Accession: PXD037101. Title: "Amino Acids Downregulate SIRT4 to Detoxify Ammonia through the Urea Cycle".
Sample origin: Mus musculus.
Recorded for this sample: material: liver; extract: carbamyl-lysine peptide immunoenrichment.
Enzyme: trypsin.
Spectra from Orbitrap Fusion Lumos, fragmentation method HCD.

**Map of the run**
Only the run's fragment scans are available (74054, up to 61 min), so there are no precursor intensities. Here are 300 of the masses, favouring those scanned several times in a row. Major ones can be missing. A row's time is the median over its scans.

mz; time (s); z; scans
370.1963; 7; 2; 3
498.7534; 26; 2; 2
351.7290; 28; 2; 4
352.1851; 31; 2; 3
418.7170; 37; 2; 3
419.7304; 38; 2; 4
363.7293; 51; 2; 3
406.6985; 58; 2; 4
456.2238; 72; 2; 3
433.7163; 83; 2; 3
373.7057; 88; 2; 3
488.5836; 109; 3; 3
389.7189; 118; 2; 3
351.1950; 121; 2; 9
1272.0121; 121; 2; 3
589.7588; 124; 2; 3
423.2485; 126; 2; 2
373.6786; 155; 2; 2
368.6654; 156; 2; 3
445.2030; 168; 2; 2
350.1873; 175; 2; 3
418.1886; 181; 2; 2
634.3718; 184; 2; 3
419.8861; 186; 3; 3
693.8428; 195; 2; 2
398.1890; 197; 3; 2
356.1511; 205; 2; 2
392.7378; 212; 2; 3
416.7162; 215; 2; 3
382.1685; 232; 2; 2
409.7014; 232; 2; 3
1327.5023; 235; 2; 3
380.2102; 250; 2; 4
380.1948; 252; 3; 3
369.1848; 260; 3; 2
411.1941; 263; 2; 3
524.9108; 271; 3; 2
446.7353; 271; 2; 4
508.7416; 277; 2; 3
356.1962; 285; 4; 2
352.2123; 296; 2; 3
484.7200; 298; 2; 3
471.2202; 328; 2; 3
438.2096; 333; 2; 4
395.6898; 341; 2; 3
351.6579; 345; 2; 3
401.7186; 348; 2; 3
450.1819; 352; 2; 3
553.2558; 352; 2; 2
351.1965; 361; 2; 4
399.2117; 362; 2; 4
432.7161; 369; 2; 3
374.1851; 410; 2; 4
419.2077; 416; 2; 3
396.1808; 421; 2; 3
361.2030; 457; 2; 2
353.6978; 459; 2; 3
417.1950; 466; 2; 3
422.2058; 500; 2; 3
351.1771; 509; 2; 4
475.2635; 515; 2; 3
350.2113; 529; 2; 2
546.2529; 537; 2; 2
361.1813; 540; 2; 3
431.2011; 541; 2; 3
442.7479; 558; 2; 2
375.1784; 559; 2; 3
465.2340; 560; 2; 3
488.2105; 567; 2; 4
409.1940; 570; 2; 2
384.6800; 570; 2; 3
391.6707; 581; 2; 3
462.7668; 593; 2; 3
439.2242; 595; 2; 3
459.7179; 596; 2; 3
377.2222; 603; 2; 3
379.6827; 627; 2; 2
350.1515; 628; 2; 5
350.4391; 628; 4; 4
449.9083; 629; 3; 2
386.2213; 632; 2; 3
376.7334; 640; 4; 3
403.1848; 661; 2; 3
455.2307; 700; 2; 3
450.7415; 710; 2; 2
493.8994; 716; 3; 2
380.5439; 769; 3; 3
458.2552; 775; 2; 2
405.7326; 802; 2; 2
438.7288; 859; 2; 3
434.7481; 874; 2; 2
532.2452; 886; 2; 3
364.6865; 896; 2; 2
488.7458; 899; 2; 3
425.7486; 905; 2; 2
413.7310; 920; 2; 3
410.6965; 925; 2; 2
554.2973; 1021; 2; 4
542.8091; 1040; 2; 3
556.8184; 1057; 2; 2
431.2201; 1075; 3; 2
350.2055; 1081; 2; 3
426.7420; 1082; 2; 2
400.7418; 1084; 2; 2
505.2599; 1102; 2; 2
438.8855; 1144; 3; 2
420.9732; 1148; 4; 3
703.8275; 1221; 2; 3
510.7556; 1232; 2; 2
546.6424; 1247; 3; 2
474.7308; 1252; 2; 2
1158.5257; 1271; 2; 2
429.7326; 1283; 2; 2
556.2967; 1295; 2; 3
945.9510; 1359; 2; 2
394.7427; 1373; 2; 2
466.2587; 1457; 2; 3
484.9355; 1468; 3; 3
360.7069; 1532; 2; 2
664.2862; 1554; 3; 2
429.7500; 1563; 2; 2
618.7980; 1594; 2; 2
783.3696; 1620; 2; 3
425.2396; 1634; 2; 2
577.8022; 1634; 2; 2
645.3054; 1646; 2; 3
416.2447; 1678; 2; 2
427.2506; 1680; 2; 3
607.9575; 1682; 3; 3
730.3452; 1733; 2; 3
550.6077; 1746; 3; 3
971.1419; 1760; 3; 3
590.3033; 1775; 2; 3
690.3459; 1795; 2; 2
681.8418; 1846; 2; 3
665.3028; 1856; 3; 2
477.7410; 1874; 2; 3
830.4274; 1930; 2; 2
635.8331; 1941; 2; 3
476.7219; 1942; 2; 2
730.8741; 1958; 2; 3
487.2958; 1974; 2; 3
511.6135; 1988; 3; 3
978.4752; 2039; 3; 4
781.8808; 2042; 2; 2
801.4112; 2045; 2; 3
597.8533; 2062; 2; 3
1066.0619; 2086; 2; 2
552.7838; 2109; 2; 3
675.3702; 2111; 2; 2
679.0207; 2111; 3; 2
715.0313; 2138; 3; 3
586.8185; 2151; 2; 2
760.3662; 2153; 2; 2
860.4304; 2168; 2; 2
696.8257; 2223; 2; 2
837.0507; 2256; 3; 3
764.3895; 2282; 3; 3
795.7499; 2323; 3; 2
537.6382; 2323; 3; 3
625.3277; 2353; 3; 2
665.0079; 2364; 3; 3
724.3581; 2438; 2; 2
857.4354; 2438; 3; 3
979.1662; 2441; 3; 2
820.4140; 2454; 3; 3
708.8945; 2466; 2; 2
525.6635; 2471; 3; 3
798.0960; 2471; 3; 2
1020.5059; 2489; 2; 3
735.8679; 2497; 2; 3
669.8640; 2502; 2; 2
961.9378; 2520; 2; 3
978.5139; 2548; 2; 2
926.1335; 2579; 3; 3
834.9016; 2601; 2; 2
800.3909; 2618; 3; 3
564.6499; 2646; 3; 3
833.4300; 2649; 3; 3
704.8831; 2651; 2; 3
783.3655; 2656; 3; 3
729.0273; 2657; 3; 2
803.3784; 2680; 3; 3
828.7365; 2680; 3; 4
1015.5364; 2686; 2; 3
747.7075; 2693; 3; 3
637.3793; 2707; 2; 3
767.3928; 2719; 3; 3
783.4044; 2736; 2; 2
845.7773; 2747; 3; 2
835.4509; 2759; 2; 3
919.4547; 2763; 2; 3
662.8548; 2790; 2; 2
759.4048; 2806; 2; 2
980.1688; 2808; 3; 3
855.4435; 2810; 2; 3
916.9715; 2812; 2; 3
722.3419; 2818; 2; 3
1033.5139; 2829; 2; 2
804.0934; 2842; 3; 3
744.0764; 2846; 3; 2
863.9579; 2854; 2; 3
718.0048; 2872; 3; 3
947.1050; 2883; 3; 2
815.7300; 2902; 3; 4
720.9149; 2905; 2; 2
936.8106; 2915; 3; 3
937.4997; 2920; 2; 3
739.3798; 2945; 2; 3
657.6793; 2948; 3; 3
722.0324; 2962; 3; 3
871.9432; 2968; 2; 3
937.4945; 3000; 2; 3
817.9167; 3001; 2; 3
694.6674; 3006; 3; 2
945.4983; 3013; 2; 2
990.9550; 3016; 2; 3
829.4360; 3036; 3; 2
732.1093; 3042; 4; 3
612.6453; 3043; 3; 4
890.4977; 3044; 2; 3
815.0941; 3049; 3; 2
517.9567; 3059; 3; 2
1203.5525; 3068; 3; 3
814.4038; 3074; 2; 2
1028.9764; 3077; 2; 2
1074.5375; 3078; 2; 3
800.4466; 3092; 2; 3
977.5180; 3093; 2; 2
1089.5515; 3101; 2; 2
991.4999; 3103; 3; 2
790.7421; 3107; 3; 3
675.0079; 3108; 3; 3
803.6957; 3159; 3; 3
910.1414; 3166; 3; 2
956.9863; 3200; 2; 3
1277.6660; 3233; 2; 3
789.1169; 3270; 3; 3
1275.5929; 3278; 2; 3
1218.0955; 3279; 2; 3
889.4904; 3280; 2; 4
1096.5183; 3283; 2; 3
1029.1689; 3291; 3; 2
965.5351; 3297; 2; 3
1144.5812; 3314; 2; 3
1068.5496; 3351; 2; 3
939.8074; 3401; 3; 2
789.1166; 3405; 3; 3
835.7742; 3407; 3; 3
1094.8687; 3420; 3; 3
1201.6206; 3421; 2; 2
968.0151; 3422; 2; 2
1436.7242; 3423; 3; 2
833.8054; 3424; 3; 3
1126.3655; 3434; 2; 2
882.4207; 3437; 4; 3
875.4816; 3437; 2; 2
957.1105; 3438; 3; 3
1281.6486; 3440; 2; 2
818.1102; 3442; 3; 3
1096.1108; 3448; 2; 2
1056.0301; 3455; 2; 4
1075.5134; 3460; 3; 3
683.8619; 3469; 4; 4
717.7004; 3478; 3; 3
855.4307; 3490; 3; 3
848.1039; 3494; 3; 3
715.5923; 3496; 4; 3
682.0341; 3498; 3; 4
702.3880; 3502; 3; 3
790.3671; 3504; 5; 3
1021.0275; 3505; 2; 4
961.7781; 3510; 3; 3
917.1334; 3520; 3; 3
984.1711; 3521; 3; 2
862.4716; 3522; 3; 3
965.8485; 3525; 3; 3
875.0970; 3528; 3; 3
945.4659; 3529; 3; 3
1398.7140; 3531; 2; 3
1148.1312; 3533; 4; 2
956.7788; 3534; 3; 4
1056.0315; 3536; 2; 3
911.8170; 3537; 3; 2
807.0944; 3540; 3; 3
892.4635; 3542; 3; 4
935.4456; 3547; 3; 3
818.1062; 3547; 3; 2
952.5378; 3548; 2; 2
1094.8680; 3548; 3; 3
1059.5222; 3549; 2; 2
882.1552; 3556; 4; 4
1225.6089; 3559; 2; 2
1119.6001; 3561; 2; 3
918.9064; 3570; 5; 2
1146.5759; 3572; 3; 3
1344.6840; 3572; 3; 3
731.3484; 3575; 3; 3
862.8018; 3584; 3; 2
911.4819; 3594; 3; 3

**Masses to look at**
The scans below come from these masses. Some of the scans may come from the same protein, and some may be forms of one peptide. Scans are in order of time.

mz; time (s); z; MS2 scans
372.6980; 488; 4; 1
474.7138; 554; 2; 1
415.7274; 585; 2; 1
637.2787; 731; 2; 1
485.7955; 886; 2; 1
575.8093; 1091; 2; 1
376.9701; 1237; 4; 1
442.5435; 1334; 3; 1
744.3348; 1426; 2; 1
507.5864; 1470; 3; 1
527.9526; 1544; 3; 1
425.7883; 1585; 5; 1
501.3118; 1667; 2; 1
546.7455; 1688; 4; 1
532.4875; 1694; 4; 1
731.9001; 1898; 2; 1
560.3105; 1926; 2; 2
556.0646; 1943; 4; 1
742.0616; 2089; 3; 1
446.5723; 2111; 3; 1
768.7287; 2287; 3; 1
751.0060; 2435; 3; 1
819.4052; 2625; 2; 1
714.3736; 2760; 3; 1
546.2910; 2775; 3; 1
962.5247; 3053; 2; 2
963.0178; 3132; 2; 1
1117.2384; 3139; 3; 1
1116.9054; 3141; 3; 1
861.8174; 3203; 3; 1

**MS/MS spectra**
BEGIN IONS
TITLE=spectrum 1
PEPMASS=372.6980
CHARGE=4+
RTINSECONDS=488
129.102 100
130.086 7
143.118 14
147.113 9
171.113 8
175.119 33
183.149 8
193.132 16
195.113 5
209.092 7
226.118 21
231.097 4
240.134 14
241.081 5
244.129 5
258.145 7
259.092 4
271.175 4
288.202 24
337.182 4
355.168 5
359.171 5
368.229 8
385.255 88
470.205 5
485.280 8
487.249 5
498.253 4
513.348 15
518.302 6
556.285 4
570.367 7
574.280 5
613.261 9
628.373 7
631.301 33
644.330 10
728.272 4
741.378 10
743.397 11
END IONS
Fragment ions:
- 175.119: y1
- 288.202: y2
- 385.255: y3
- 193.132: y3++
- 513.348: y4
- 628.373: y5
- 743.397: y6
- 271.175: y2-NH3
- 368.229: y3-NH3
- 556.285: y9-H2O++
- 487.249: int(KDDK)
Ranking: {"TKEEEKDDKPIR": 0.98}
Protein: 26S proteasome regulatory subunit 7 (Psmc2, P46471)

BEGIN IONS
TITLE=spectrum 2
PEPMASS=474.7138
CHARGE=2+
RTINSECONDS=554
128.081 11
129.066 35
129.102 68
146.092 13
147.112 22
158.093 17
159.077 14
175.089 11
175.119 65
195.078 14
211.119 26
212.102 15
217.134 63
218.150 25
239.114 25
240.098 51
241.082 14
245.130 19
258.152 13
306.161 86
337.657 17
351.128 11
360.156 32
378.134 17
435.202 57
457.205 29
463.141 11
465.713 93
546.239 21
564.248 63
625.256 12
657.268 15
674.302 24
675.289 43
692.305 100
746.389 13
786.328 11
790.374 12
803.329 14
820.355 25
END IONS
Fragment ions:
- 175.119: y1
- 306.161: y2
- 435.202: y3
- 564.248: y4
- 692.305: y5
- 820.355: y6
- 158.093: y1-NH3
- 546.239: y4-H2O
- 674.302: y5-H2O
- 675.289: y5-NH3
- 803.329: y6-NH3
- 239.114: b2-H2O
- 240.098: b2-NH3
- 625.256: b5-H2O
- 465.713: p-H2O++
Ranking: {"QQQEEMR": 0.99}
Protein: Microtubule-actin cross-linking factor 1, isoforms 1/2/3/4 (Macf1, Q9QXZ0) (or a close relative)

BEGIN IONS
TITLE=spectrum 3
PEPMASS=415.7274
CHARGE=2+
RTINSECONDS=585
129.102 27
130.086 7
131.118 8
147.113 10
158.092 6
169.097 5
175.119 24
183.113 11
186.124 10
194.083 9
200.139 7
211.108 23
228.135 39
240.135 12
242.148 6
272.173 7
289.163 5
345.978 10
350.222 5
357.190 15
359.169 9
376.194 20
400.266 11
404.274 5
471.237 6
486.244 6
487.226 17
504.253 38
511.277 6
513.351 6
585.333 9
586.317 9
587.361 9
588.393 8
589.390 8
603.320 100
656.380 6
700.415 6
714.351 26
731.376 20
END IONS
Fragment ions:
- 175.119: y1
- 289.163: y2
- 376.194: y3
- 504.253: y4
- 603.320: y5
- 731.376: y6
- 228.135: b2
- 158.092: y1-NH3
- 359.169: y3-NH3
- 486.244: y4-H2O
- 487.226: y4-NH3
- 714.351: y6-NH3
- 357.190: y6-H2O++
- 211.108: b2-NH3
- 200.139: a2
Ranking: {"VQVQSNR": 0.99}
Protein: Microtubule-actin cross-linking factor 1, isoforms 1/2/3/4 (Macf1, Q9QXZ0)

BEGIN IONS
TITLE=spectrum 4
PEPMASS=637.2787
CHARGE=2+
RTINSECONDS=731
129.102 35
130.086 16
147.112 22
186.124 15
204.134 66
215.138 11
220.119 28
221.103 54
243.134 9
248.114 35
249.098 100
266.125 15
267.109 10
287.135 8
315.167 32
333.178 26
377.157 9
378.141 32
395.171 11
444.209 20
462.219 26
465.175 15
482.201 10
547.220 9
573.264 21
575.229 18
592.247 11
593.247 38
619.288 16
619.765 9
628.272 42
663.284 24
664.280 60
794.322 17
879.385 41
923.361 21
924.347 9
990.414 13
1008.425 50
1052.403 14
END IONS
Fragment ions:
- 147.112: y1
- 204.134: y2
- 333.178: y3
- 462.219: y4
- 879.385: y8
- 1008.425: y9
- 266.125: b2
- 395.171: b3
- 482.201: b4
- 129.102: y1-H2O
- 130.086: y1-NH3
- 186.124: y2-H2O
- 315.167: y3-H2O
- 444.209: y4-H2O
- 990.414: y9-H2O
- 248.114: b2-H2O
- 249.098: b2-NH3
- 377.157: b3-H2O
- 378.141: b3-NH3
- 465.175: b4-NH3
- 592.247: b5-H2O
- 663.284: b6-H2O
- 794.322: b7-H2O
- 923.361: b8-H2O
- 924.347: b8-NH3
- 1052.403: b9-H2O
- 628.272: p-H2O++
- 267.109: int(HE)
- 287.135: int(SQA)
Ranking: {"QHESQAMEEGK": 0.99}
Protein: Peptidyl-prolyl cis-trans isomerase FKBP5 (Fkbp5, Q64378)

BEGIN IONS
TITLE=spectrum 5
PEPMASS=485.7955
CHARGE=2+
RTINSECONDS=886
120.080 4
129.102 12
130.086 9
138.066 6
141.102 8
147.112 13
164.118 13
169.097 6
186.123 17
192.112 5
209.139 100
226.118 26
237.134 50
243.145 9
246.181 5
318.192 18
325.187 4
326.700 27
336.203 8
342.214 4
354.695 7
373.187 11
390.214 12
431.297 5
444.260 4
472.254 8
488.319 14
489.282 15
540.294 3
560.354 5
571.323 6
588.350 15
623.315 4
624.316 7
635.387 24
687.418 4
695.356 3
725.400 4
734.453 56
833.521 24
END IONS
Fragment ions:
- 147.112: y1
- 246.181: y2
- 431.297: y3
- 488.319: y4
- 635.387: y5
- 734.453: y6
- 833.521: y7
- 237.134: b2
- 336.203: b3
- 540.294: b5
- 129.102: y1-H2O
- 130.086: y1-NH3
- 354.695: b6-NH3++
- 209.139: a2
- 243.145: int(GK[Carbamidomethyl])
- 342.214: int(GK[Carbamidomethyl]V)
- 390.214: int(FGK[Carbamidomethyl])
- 489.282: int(VFGK[Carbamidomethyl])
- 120.080: imm. F
Ranking: {"HVVFGK[Carbamidomethyl]VK": 0.90}
Protein: Peptidyl-prolyl cis-trans isomerase A (Ppia, P17742)

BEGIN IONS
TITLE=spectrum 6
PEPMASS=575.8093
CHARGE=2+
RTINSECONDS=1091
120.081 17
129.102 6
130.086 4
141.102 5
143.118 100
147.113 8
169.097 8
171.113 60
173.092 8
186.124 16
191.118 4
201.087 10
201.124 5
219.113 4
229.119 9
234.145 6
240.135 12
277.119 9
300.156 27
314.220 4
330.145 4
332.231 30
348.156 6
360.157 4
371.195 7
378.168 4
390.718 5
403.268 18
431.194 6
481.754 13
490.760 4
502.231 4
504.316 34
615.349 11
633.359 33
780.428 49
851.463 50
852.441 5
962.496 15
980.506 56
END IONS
Fragment ions:
- 147.113: y1
- 332.231: y2
- 403.268: y3
- 504.316: y4
- 633.359: y5
- 780.428: y6
- 390.718: y6++
- 851.463: y7
- 980.506: y8
- 490.760: y8++
- 171.113: b2
- 300.156: b3
- 371.195: b4
- 129.102: y1-H2O
- 130.086: y1-NH3
- 314.220: y2-H2O
- 615.349: y5-H2O
- 962.496: y8-H2O
- 481.754: y8-H2O++
- 143.118: a2
- 173.092: int(TA)
- 191.118: int(AF-CO)
- 201.087: int(EA)
- 201.124: int(VE-CO)
- 219.113: int(AF)
- 229.119: int(VE)
- 277.119: int(FE)
- 330.145: int(EAF-H2O)
- 348.156: int(EAF)
- 360.157: int(FET-H2O)
- 378.168: int(FET)
- 120.081: imm. F
Ranking: {"AVEAFETAK[Carbamidomethyl]K": 0.90}
Protein: Sorbitol dehydrogenase (Sord, Q64442)

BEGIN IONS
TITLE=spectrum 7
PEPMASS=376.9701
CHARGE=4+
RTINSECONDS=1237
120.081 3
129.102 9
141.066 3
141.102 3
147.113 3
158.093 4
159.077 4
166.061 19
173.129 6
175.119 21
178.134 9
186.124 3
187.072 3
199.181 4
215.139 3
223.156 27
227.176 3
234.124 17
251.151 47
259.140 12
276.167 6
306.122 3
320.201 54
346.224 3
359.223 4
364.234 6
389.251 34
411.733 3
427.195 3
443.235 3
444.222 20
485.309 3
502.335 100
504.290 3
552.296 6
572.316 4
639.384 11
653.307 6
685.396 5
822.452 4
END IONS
Fragment ions:
- 175.119: y1
- 444.222: y4
- 572.316: y5
- 685.396: y6
- 822.452: y7
- 411.733: y7++
- 504.290: y8++
- 158.093: y1-NH3
- 427.195: y4-NH3
- 129.102: a2
Ranking: {"VGELVK[Carbamidomethyl]HLKPGDR": 0.85}
Protein: Sorbitol dehydrogenase (Sord, Q64442)

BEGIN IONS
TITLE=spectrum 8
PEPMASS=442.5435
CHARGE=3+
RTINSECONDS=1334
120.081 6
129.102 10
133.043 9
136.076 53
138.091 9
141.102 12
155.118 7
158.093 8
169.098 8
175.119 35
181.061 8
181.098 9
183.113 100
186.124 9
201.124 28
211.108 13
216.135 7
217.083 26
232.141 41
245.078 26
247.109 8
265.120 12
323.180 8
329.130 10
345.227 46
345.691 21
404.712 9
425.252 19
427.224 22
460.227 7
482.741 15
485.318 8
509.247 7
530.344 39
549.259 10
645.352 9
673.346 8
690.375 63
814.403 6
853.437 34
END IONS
Fragment ions:
- 175.119: y1
- 232.141: y2
- 345.227: y3
- 530.344: y4
- 690.375: y5
- 345.691: y5++
- 853.437: y6
- 427.224: y6++
- 549.259: y8++
- 158.093: y1-NH3
- 673.346: y5-NH3
- 482.741: y7-H2O++
- 211.108: b2-H2O
- 201.124: a2
- 217.083: int(DE-CO)
- 245.078: int(DE)
- 133.043: imm. C(cam)
- 136.076: imm. Y
Ranking: {"EVDEYC[Carbamidomethyl]K[Carbamidomethyl]IGR": 0.90}
Protein: Sorbitol dehydrogenase (Sord, Q64442)

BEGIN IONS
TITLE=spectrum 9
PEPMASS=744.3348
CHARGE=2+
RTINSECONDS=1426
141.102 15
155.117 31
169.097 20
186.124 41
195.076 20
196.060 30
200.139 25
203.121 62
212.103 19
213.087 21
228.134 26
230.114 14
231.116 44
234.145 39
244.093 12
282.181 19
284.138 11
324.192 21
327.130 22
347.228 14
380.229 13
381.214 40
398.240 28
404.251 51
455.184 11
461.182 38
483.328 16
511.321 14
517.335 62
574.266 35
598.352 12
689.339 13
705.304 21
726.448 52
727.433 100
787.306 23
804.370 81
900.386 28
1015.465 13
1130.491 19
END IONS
Fragment ions:
- 230.114: y2
- 231.116: b2
- 689.339: b5
- 804.370: b6
- 1015.465: b8
- 1130.491: b9
- 212.103: y2-H2O
- 213.087: y2-NH3
- 455.184: y4-H2O
- 203.121: a2
- 327.130: int(DPN)
- 461.182: int(K[Carbamidomethyl]C[Carbamidomethyl]D)
- 574.266: int(IK[Carbamidomethyl]C[Carbamidomethyl]D)
Ranking: {"VMIK[Carbamidomethyl]C[Carbamidomethyl]DPNDQNP": 0.70}
Protein: Sorbitol dehydrogenase (Sord, Q64442), if the peptide is right

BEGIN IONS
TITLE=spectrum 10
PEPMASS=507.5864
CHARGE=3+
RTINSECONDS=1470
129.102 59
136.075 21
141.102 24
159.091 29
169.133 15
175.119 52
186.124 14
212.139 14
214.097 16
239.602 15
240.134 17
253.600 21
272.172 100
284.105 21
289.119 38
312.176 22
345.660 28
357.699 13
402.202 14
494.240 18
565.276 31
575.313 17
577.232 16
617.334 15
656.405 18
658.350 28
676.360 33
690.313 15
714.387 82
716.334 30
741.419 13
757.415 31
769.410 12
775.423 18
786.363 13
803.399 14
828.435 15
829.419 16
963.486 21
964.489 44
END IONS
Fragment ions:
- 175.119: y1
- 272.172: y2
- 253.600: b4++
- 577.232: b5
- 289.119: b5++
- 690.313: b6
- 345.660: b6++
- 803.399: b7
- 402.202: b7++
- 136.075: imm. Y
Ranking: {"HAC[Carbamidomethyl]HALLYAPDPR": 0.99}
Protein: U8 snoRNA-decapping enzyme (Nudt16, Q6P3D0)

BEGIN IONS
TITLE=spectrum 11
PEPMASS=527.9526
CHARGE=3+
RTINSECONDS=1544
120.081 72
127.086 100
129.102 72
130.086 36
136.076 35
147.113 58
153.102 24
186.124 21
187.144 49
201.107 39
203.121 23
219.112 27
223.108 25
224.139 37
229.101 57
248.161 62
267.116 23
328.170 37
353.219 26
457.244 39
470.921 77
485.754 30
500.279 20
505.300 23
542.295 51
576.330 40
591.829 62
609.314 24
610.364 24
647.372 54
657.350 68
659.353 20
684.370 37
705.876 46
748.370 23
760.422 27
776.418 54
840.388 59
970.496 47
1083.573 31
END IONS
Fragment ions:
- 147.113: y1
- 248.161: y2
- 505.300: y5
- 576.330: y6
- 647.372: y7
- 776.418: y8
- 457.244: y9++
- 970.496: y10
- 485.754: y10++
- 1083.573: y11
- 542.295: y11++
- 591.829: y12++
- 657.350: y13++
- 705.876: y14++
- 470.921: y14+++
- 129.102: y1-H2O
- 130.086: y1-NH3
- 609.314: b12-H2O++
- 201.107: int(PM-CO)
- 229.101: int(PM)
- 328.170: int(PMV)
Ranking: {"K[Carbamyl]PMVLGHEAAGTVTK": 0.90}
Protein: Sorbitol dehydrogenase (Sord, Q64442)

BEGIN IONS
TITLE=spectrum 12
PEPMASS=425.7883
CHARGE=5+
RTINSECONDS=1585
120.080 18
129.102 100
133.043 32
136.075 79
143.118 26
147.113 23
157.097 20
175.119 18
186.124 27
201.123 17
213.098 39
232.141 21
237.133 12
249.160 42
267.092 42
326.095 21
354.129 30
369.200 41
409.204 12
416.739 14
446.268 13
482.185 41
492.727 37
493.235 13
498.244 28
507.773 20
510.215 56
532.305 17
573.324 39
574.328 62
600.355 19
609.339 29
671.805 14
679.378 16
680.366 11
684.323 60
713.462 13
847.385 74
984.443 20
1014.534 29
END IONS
Fragment ions:
- 175.119: y1
- 232.141: y2
- 369.200: y3
- 498.244: y4
- 684.323: y5
- 847.385: y6
- 984.443: y7
- 492.727: y7++
- 671.805: y11++
- 510.215: b5
- 267.092: b2-H2O
- 129.102: int(VG-CO)
- 157.097: int(VG)
- 237.133: int(VH)
- 133.043: imm. C(cam)
- 136.075: imm. Y
Ranking: {"M[Oxidation]HS[Dehydrated]VGIC[Carbamidomethyl]GSDVHYWEHGR": 0.65}
Protein: Sorbitol dehydrogenase (Sord, Q64442), if the peptide is right

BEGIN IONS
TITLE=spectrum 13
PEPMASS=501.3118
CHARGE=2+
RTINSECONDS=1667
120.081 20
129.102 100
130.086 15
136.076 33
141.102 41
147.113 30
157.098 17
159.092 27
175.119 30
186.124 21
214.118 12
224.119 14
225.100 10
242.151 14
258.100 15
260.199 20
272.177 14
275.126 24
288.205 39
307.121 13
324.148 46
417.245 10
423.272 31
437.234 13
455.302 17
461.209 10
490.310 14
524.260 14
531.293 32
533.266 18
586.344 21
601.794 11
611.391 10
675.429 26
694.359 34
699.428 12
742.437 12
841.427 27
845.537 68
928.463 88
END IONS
Fragment ions:
- 147.113: y1
- 260.199: y2
- 490.310: y4
- 675.429: y5
- 845.537: y7
- 423.272: y7++
- 157.098: b2
- 214.118: b3
- 611.391: b6
- 742.437: b7
- 130.086: y1-NH3
- 129.102: a2
- 186.124: a3
- 455.302: int(VGLK[Carbamidomethyl])
Ranking: {"GVGLK[Carbamidomethyl]VMIK": 0.75}
Protein: Sorbitol dehydrogenase (Sord, Q64442), if the peptide is right

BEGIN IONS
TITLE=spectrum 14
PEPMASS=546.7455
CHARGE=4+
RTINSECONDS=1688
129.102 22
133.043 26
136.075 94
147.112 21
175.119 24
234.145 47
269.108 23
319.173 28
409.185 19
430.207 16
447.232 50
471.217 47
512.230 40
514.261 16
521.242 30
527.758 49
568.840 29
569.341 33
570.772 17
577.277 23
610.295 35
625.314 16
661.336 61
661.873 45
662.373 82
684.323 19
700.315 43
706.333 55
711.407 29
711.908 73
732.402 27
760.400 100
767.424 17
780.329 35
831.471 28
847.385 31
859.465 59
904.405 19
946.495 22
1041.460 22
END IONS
Fragment ions:
- 175.119: y1
- 684.323: y5
- 847.385: y6
- 1041.460: y7
- 521.242: y7++
- 570.772: y8++
- 700.315: y11++
- 780.329: y12++
- 269.108: b2
- 512.230: b5
- 625.314: b6
- 409.185: int(DVH[Carbamidomethyl])
- 133.043: imm. C(cam)
- 136.075: imm. Y
Ranking: {"MHSVGIC[Carbamidomethyl]GSDVH[Carbamidomethyl]YWEHGR": 0.70}
Protein: Sorbitol dehydrogenase (Sord, Q64442), if the peptide is right

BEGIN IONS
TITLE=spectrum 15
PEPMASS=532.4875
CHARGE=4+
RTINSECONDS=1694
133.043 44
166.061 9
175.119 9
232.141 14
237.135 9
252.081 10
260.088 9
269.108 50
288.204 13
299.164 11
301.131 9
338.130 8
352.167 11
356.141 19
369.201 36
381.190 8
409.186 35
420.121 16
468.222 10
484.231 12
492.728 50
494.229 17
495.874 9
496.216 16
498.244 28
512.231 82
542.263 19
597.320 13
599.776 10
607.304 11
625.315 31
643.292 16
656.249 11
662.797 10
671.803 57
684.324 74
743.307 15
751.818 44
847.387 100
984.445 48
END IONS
Fragment ions:
- 175.119: y1
- 232.141: y2
- 369.201: y3
- 498.244: y4
- 684.324: y5
- 847.387: y6
- 984.445: y7
- 492.728: y7++
- 542.263: y8++
- 599.776: y9++
- 643.292: y10++
- 671.803: y11++
- 751.818: y12++
- 269.108: b2
- 356.141: b3
- 512.231: b5
- 625.315: b6
- 662.797: y11-H2O++
- 743.307: y12-NH3++
- 338.130: b3-H2O
- 607.304: b6-H2O
- 597.320: a6
- 237.135: int(VH)
- 260.088: int(GSD)
- 301.131: int(HY)
- 381.190: int(HSVG)
- 420.121: int(C[Carbamidomethyl]GSD)
- 133.043: imm. C(cam)
Ranking: {"MHSVGIC[Carbamidomethyl]GSDVHYWEHGR": 0.99}
Protein: Sorbitol dehydrogenase (Sord, Q64442)

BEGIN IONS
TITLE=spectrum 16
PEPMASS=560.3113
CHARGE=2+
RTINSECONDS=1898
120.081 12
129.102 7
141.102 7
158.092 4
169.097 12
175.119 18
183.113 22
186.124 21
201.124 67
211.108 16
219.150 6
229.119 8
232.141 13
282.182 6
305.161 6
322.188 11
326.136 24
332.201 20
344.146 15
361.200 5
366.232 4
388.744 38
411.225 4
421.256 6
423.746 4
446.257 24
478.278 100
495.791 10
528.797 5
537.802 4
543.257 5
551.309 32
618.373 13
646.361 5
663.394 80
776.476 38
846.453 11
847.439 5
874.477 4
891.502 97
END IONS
Fragment ions:
- 175.119: y1
- 322.188: y2
- 421.256: y3
- 478.278: y4
- 663.394: y5
- 332.201: y5++
- 776.476: y6
- 388.744: y6++
- 891.502: y7
- 446.257: y7++
- 495.791: y8++
- 229.119: b2
- 344.146: b3
- 158.092: y1-NH3
- 305.161: y2-NH3
- 874.477: y7-NH3
- 211.108: b2-H2O
- 326.136: b3-H2O
- 201.124: a2
- 551.309: p-H2O++
- 120.081: imm. F
Ranking: {"EVDIK[Carbamidomethyl]GVFR": 0.90}
Protein: Sorbitol dehydrogenase (Sord, Q64442)

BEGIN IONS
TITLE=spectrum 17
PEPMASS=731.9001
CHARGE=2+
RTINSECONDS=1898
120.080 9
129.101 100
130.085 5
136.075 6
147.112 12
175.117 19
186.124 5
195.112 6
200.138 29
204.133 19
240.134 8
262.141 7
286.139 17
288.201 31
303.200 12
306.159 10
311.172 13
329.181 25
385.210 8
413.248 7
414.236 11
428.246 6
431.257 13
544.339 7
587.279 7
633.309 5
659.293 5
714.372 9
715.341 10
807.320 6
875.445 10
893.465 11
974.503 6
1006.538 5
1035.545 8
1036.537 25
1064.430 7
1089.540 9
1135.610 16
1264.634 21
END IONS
Fragment ions:
- 147.112: y1
- 204.133: y2
- 303.200: y3
- 431.257: y4
- 544.339: y5
- 1035.545: y10
- 200.138: b2
- 329.181: b3
- 428.246: b4
- 129.101: y1-H2O
- 130.085: y1-NH3
- 186.124: y2-H2O
- 413.248: y4-H2O
- 414.236: y4-NH3
- 311.172: b3-H2O
- 286.139: int(EVG)
- 120.080: imm. F
Ranking: {"AKEVGADFTIQVGK": 0.99}
Protein: Sorbitol dehydrogenase (Sord, Q64442)

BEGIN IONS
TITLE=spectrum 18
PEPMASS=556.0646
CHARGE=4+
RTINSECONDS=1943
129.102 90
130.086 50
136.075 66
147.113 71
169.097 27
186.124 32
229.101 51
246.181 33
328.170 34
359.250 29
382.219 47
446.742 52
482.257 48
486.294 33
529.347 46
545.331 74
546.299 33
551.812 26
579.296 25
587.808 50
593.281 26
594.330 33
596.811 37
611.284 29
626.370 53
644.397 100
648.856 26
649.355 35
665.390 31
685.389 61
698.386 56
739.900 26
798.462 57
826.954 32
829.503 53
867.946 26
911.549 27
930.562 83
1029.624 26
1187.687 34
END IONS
Fragment ions:
- 147.113: y1
- 246.181: y2
- 545.331: y5
- 644.397: y6
- 930.562: y8
- 1029.624: y9
- 665.390: y13++
- 826.954: y16++
- 698.386: y20+++
- 626.370: b6
- 382.219: b7++
- 446.742: b8++
- 482.257: b9++
- 596.811: b12++
- 129.102: y1-H2O
- 130.086: y1-NH3
- 587.808: b12-H2O++
- 551.812: p-NH3++++
- 229.101: int(PM)
- 328.170: int(PMV)
Ranking: {"KPMVLGHEAAGTVTK[Carbamidomethyl]VGELVK": 0.75}
Protein: Sorbitol dehydrogenase (Sord, Q64442), if the peptide is right

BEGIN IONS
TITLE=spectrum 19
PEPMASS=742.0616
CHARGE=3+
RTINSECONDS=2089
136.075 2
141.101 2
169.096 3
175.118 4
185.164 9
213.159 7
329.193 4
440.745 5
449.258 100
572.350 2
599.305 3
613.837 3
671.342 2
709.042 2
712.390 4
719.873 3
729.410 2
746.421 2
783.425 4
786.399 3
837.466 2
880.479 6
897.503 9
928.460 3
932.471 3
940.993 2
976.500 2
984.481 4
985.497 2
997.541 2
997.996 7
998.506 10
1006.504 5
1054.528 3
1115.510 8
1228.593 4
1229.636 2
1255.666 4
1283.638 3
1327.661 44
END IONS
Fragment ions:
- 175.118: y1
- 329.193: y3
- 729.410: y6
- 897.503: y8
- 449.258: y8++
- 613.837: y11++
- 671.342: y12++
- 719.873: y13++
- 940.993: y17++
- 1006.504: y18++
- 213.159: b2
- 998.506: b9
- 1327.661: b12
- 599.305: y5-NH3
- 712.390: y6-NH3
- 783.425: y7-NH3
- 880.479: y8-NH3
- 440.745: y8-NH3++
- 932.471: y17-NH3++
- 997.996: y18-NH3++
- 1054.528: y19-NH3++
- 185.164: a2
- 141.101: int(PA-CO)
- 169.096: int(PA)
Ranking: {"VLMATNRPDTLDPALMRPGR": 0.90}
Protein: 26S proteasome regulatory subunit 7 (Psmc2, P46471)

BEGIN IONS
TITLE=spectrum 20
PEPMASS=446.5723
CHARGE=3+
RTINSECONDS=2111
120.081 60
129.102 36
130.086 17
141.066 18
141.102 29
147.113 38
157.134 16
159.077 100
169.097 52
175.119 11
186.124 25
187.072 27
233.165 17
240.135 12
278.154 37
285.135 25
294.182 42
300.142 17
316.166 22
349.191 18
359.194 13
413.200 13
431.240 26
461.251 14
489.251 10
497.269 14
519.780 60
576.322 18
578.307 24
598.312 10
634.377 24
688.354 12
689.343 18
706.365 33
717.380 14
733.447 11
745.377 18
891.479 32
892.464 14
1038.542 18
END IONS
Fragment ions:
- 147.113: y1
- 294.182: y2
- 431.240: y3
- 578.307: y4
- 706.365: y5
- 891.479: y6
- 1038.542: y7
- 519.780: y7++
- 576.322: y8++
- 187.072: b2
- 129.102: y1-H2O
- 130.086: y1-NH3
- 689.343: y5-NH3
- 159.077: a2
- 285.135: int(FH)
- 461.251: int(FK[Carbamidomethyl]Q)
- 598.312: int(K[Carbamidomethyl]QFH)
- 120.081: imm. F
Ranking: {"DAIFK[Carbamidomethyl]QFHFK": 0.90}
Protein: Pterin-4-alpha-carbinolamine dehydratase (Pcbd1, P61458)

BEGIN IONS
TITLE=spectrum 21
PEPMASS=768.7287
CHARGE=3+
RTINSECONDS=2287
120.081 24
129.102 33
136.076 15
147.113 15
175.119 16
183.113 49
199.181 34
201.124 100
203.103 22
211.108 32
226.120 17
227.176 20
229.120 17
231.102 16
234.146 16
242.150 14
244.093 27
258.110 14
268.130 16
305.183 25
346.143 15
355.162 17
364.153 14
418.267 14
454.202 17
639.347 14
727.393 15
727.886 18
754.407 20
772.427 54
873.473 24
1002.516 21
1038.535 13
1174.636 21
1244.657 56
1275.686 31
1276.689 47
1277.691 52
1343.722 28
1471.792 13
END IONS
Fragment ions:
- 147.113: y1
- 234.146: y2
- 305.183: y3
- 418.267: y4
- 772.427: y7
- 873.473: y8
- 1002.516: y9
- 1244.657: y11
- 1343.722: y12
- 1471.792: y13
- 1038.535: y19++
- 229.120: b2
- 129.102: y1-H2O
- 754.407: y7-H2O
- 727.393: y13-H2O++
- 727.886: y13-NH3++
- 211.108: b2-H2O
- 268.130: b3-H2O
- 454.202: b5-H2O
- 201.124: a2
- 226.120: int(PQ)
- 242.150: int(IQ)
- 244.093: int(GAD)
- 258.110: int(QE)
- 346.143: int(DFT-H2O)
- 355.162: int(PQE)
- 364.153: int(DFT)
- 120.081: imm. F
Ranking: {"EVGADFTIQVGK[Carbamidomethyl]ETPQEIASK": 0.75}
Protein: Sorbitol dehydrogenase (Sord, Q64442), if the peptide is right

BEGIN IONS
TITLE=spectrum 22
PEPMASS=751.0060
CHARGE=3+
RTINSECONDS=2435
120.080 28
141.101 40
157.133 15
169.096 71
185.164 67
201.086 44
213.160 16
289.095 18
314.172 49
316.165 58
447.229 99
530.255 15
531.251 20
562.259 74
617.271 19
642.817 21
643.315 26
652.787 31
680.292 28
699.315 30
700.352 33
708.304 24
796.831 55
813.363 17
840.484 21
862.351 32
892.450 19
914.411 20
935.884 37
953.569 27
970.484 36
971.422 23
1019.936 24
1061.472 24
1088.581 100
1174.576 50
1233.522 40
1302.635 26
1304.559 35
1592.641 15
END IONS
Fragment ions:
- 447.229: y5
- 562.259: y6
- 699.315: y7
- 813.363: y8
- 914.411: y9
- 1061.472: y10
- 531.251: y10++
- 1233.522: y12
- 617.271: y12++
- 1304.559: y13
- 652.787: y13++
- 1592.641: y15
- 796.831: y15++
- 862.351: y16++
- 935.884: y17++
- 1019.936: y19++
- 680.292: y19+++
- 213.160: b2
- 708.304: y14-NH3++
- 185.164: a2
- 141.101: int(PA-CO)
- 169.096: int(PA)
- 289.095: int(C[Carbamidomethyl]Q)
- 316.165: int(PAF)
- 120.080: imm. F
Ranking: {"VIPAFMC[Carbamidomethyl]QAGDFTNHN[Deamidated]GTGGR": 0.99}
Protein: Peptidyl-prolyl cis-trans isomerase F, mitochondrial (Ppif, Q99KR7)

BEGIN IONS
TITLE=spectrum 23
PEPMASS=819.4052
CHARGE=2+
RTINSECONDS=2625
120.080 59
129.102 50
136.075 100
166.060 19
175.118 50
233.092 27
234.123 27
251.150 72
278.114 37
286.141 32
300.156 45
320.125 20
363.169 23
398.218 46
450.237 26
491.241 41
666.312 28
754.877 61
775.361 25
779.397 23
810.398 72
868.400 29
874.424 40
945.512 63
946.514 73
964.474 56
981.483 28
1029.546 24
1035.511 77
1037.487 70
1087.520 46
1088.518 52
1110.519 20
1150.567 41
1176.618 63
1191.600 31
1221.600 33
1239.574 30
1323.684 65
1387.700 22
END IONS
Fragment ions:
- 175.118: y1
- 868.400: y8
- 981.483: y9
- 491.241: y9++
- 1110.519: y10
- 1239.574: y11
- 754.877: y13++
- 964.474: y9-NH3
- 810.398: p-H2O++
- 300.156: int(ELG)
- 120.080: imm. F
Ranking: {"ELREELGEAMSAFR": 0.90}
Protein: U8 snoRNA-decapping enzyme (Nudt16, Q6P3D0)

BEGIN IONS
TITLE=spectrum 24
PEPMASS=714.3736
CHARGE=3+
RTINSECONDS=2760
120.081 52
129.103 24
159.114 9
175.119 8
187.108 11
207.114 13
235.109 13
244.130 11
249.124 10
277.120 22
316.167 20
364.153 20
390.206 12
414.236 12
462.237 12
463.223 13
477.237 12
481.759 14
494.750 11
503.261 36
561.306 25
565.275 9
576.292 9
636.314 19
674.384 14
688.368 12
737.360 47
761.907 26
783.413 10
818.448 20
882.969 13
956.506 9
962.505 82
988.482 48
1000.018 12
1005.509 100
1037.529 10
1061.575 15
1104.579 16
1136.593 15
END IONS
Fragment ions: no assignments
Ranking: unassigned

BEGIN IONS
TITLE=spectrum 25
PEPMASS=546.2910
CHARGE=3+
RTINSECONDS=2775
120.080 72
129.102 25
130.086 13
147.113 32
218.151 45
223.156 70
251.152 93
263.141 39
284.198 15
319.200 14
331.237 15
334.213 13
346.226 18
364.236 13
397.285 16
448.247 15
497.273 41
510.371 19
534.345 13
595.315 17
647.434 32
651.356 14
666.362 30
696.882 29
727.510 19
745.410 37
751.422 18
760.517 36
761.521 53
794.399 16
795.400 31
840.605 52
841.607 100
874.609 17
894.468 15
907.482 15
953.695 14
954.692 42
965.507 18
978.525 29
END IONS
Fragment ions:
- 147.113: y1
- 218.151: y2
- 319.200: y3
- 448.247: y4
- 595.315: y5
- 666.362: y6
- 795.400: y7
- 894.468: y8
- 965.507: y9
- 696.882: y12++
- 745.410: y13++
- 497.273: y13+++
- 130.086: y1-NH3
- 120.080: imm. F
Ranking: {"FPLEK[Carbamidomethyl]AVEAFETAK": 0.70}
Protein: Sorbitol dehydrogenase (Sord, Q64442), if the peptide is right

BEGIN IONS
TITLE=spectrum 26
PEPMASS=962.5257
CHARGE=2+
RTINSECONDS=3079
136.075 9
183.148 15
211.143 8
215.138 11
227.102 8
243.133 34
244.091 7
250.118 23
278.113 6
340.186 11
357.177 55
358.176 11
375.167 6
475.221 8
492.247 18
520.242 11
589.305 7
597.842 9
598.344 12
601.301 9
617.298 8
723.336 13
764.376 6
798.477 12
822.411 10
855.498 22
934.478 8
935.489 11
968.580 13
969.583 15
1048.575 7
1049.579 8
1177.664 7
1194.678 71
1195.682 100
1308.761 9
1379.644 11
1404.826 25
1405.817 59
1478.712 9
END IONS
Fragment ions:
- 798.477: y7
- 855.498: y8
- 968.580: y9
- 1194.678: y11
- 597.842: y11++
- 1404.826: y13
- 243.133: b2
- 357.177: b3
- 520.242: b4
- 617.298: b5
- 1177.664: y11-NH3
- 215.138: a2
- 492.247: a4
- 589.305: a5
- 183.148: int(PI-CO)
- 211.143: int(PI)
- 227.102: int(PE)
- 250.118: int(NY-CO)
- 278.113: int(NY)
- 340.186: int(IPE)
- 375.167: int(NYP)
- 136.075: imm. Y
- 598.344: y11++ 13C
- 969.583: y9 13C
- 1195.682: y11 13C
Ranking: {"LENYPIPELGPNDVLLK": 0.99}
Protein: Sorbitol dehydrogenase (Sord, Q64442)

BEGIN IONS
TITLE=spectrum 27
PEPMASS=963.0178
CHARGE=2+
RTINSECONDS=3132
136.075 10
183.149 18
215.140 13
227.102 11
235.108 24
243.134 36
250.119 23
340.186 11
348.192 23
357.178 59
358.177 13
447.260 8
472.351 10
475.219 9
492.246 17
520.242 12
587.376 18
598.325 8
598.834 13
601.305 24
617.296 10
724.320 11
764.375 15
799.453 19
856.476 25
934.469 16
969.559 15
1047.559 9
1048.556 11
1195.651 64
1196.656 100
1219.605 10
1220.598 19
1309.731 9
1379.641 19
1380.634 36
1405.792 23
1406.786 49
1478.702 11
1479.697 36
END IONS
Against scan 26, this peptide measures about 0.98 Da heavier. Shared peaks include that scan's b2, b3, b4 and b5. Moved by the same mass, divided by the ion's charge: scan 26's y7 to 799.453, y8 to 856.476, y9 to 969.559, y11 to 1195.651, y11++ to 598.325.
Fragment ions:
- 472.351: y4
- 587.376: y5
- 799.453: y7
- 856.476: y8
- 969.559: y9
- 1195.651: y11
- 598.325: y11++
- 1405.792: y13
- 243.134: b2
- 357.178: b3
- 520.242: b4
- 617.296: b5
- 215.140: a2
- 492.246: a4
- 340.186: int(IPE)
- 136.075: imm. Y
Ranking: {"LENYPIPELGPN[Deamidated]DVLLK": 0.98}
Protein: Sorbitol dehydrogenase (Sord, Q64442)

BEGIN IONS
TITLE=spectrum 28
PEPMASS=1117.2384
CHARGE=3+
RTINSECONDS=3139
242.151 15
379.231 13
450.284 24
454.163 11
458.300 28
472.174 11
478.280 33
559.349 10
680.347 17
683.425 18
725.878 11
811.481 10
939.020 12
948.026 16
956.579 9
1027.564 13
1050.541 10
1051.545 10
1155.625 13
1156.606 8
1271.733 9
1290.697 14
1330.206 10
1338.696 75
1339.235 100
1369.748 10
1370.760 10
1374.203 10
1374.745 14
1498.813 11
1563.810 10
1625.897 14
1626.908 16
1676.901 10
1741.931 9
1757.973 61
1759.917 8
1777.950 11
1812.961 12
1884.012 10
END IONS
Fragment ions:
- 683.425: y6
- 811.481: y7
- 1027.564: y9
- 1155.625: y10
- 1369.748: y12
- 1498.813: y13
- 1626.908: y14
- 1741.931: y15
- 1812.961: y16
- 1884.012: y17
- 1338.696: y24++
- 1374.203: y25++
- 1330.206: y24-NH3++
- 472.174: b5-H2O
- 242.151: int(GLA)
- 680.347: int(PPALWD)
- 1370.760: y12 13C
Ranking: {"ESDTGLAPPALWDLAADKQ[Deamidated]TLQSEQPLQVAR": 0.75, "ESDTGLAPPALWDLAADKQTLQ[Deamidated]SEQPLQVAR": 0.15}
Protein: 26S proteasome regulatory subunit 7 (Psmc2, P46471)

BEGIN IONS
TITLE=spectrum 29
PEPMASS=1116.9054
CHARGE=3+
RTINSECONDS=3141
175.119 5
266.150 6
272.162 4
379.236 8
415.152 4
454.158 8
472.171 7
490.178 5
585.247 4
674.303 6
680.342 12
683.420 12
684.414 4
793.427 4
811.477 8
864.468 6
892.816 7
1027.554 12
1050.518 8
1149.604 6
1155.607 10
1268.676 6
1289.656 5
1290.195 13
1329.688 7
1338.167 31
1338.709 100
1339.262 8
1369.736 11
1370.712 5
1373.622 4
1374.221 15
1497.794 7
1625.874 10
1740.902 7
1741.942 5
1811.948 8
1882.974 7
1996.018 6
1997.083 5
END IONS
Fragment ions:
- 175.119: y1
- 683.420: y6
- 811.477: y7
- 1027.554: y9
- 1155.607: y10
- 1268.676: y11
- 1369.736: y12
- 1497.794: y13
- 1625.874: y14
- 1740.902: y15
- 1811.948: y16
- 1882.974: y17
- 490.178: b5
- 674.303: b7
- 1329.688: y24-NH3++
- 415.152: b4-H2O
- 472.171: b5-H2O
- 585.247: b6-H2O
- 266.150: int(APP)
Ranking: {"ESDTGLAPPALWDLAADKQTLQSEQPLQVAR": 0.90}
Protein: 26S proteasome regulatory subunit 7 (Psmc2, P46471)

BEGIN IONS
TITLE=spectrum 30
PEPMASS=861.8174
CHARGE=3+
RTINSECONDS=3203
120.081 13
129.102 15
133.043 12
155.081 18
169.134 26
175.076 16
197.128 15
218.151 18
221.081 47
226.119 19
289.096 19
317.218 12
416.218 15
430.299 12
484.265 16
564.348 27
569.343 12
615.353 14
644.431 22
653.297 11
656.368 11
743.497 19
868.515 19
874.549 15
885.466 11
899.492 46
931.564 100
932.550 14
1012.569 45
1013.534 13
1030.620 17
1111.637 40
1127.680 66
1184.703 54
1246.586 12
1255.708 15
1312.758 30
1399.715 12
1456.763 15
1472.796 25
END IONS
Fragment ions:
- 218.151: y2
- 317.218: y3
- 430.299: y4
- 644.431: y6
- 743.497: y7
- 874.549: y8
- 931.564: y9
- 1030.620: y10
- 1127.680: y11
- 564.348: y11++
- 1184.703: y12
- 1312.758: y14
- 1472.796: y15
- 899.492: b9
- 1012.569: b10
- 1111.637: b11
- 1399.715: b14
- 1456.763: b15
- 129.102: y1-H2O
- 226.119: b3-H2O
- 155.081: int(GP)
- 169.134: int(PV-CO)
- 197.128: int(PV)
- 289.096: int(C[Carbamidomethyl]GA)
- 133.043: imm. C(cam)
Ranking: {"GSVSLGNK[Carbamidomethyl]VLVC[Carbamidomethyl]GAGPVGMVTLLVAK": 0.65}
Protein: Sorbitol dehydrogenase (Sord, Q64442), if the peptide is right

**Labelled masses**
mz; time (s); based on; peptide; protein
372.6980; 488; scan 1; TKEEEKDDKPIR; Psmc2
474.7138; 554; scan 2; QQQEEMR; Macf1 (or a close relative)
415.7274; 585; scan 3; VQVQSNR; Macf1
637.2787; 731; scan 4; QHESQAMEEGK; Fkbp5
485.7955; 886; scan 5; HVVFGK[Carbamidomethyl]VK; Ppia
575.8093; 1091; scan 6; AVEAFETAK[Carbamidomethyl]K; Sord
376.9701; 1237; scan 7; VGELVK[Carbamidomethyl]HLKPGDR; Sord
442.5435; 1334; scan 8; EVDEYC[Carbamidomethyl]K[Carbamidomethyl]IGR; Sord
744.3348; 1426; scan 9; VMIK[Carbamidomethyl]C[Carbamidomethyl]DPNDQNP (uncertain); Sord, if the peptide is right
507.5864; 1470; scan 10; HAC[Carbamidomethyl]HALLYAPDPR; Nudt16
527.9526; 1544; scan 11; K[Carbamyl]PMVLGHEAAGTVTK; Sord
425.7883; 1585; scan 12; M[Oxidation]HS[Dehydrated]VGIC[Carbamidomethyl]GSDVHYWEHGR (uncertain); Sord, if the peptide is right
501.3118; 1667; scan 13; GVGLK[Carbamidomethyl]VMIK (uncertain); Sord, if the peptide is right
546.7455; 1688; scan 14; MHSVGIC[Carbamidomethyl]GSDVH[Carbamidomethyl]YWEHGR (uncertain); Sord, if the peptide is right
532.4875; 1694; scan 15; MHSVGIC[Carbamidomethyl]GSDVHYWEHGR; Sord
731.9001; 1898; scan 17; AKEVGADFTIQVGK; Sord
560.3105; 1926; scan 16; EVDIK[Carbamidomethyl]GVFR; Sord
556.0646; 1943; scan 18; KPMVLGHEAAGTVTK[Carbamidomethyl]VGELVK (uncertain); Sord, if the peptide is right
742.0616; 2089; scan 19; VLMATNRPDTLDPALMRPGR; Psmc2
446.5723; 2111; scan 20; DAIFK[Carbamidomethyl]QFHFK; Pcbd1
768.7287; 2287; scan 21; EVGADFTIQVGK[Carbamidomethyl]ETPQEIASK (uncertain); Sord, if the peptide is right
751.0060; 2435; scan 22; VIPAFMC[Carbamidomethyl]QAGDFTNHN[Deamidated]GTGGR; Ppif
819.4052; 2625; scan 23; ELREELGEAMSAFR; Nudt16
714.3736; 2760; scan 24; unlabelled; -
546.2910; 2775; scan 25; FPLEK[Carbamidomethyl]AVEAFETAK (uncertain); Sord, if the peptide is right
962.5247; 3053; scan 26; LENYPIPELGPNDVLLK; Sord
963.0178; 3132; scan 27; LENYPIPELGPN[Deamidated]DVLLK; Sord
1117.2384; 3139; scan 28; ESDTGLAPPALWDLAADKQ[Deamidated]TLQSEQPLQVAR (site uncertain); Psmc2
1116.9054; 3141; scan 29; ESDTGLAPPALWDLAADKQTLQSEQPLQVAR; Psmc2
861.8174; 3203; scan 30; GSVSLGNK[Carbamidomethyl]VLVC[Carbamidomethyl]GAGPVGMVTLLVAK (uncertain); Sord, if the peptide is right

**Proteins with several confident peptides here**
- Scans 1, 19, 28 and 29: 3 peptides of 26S proteasome regulatory subunit 7 (Psmc2, P46471). These scans cover residues 12-23, 67-97 and 317-336 of its 433 residues.
- Scans 2 and 3: 2 peptides of Microtubule-actin cross-linking factor 1, isoforms 1/2/3/4 (Macf1, Q9QXZ0). These scans cover residues 246-252 and 5777-5783 of its 7354 residues. 1 of the peptides could also come from a close relative.
- Scans 6, 7, 8, 11, 15, 16, 17, 26 and 27: 8 peptides of Sorbitol dehydrogenase (Sord, Q64442). These scans cover residues 22-56, 64-91, 101-110, 213-226, 291-299 and 331-340 of its 357 residues. Scans 9, 12, 13, 14, 18, 21, 25 and 30 may belong here too.
- Scans 10 and 23: 2 peptides of U8 snoRNA-decapping enzyme (Nudt16, Q6P3D0). These scans cover residues 21-33 and 76-89 of its 195 residues.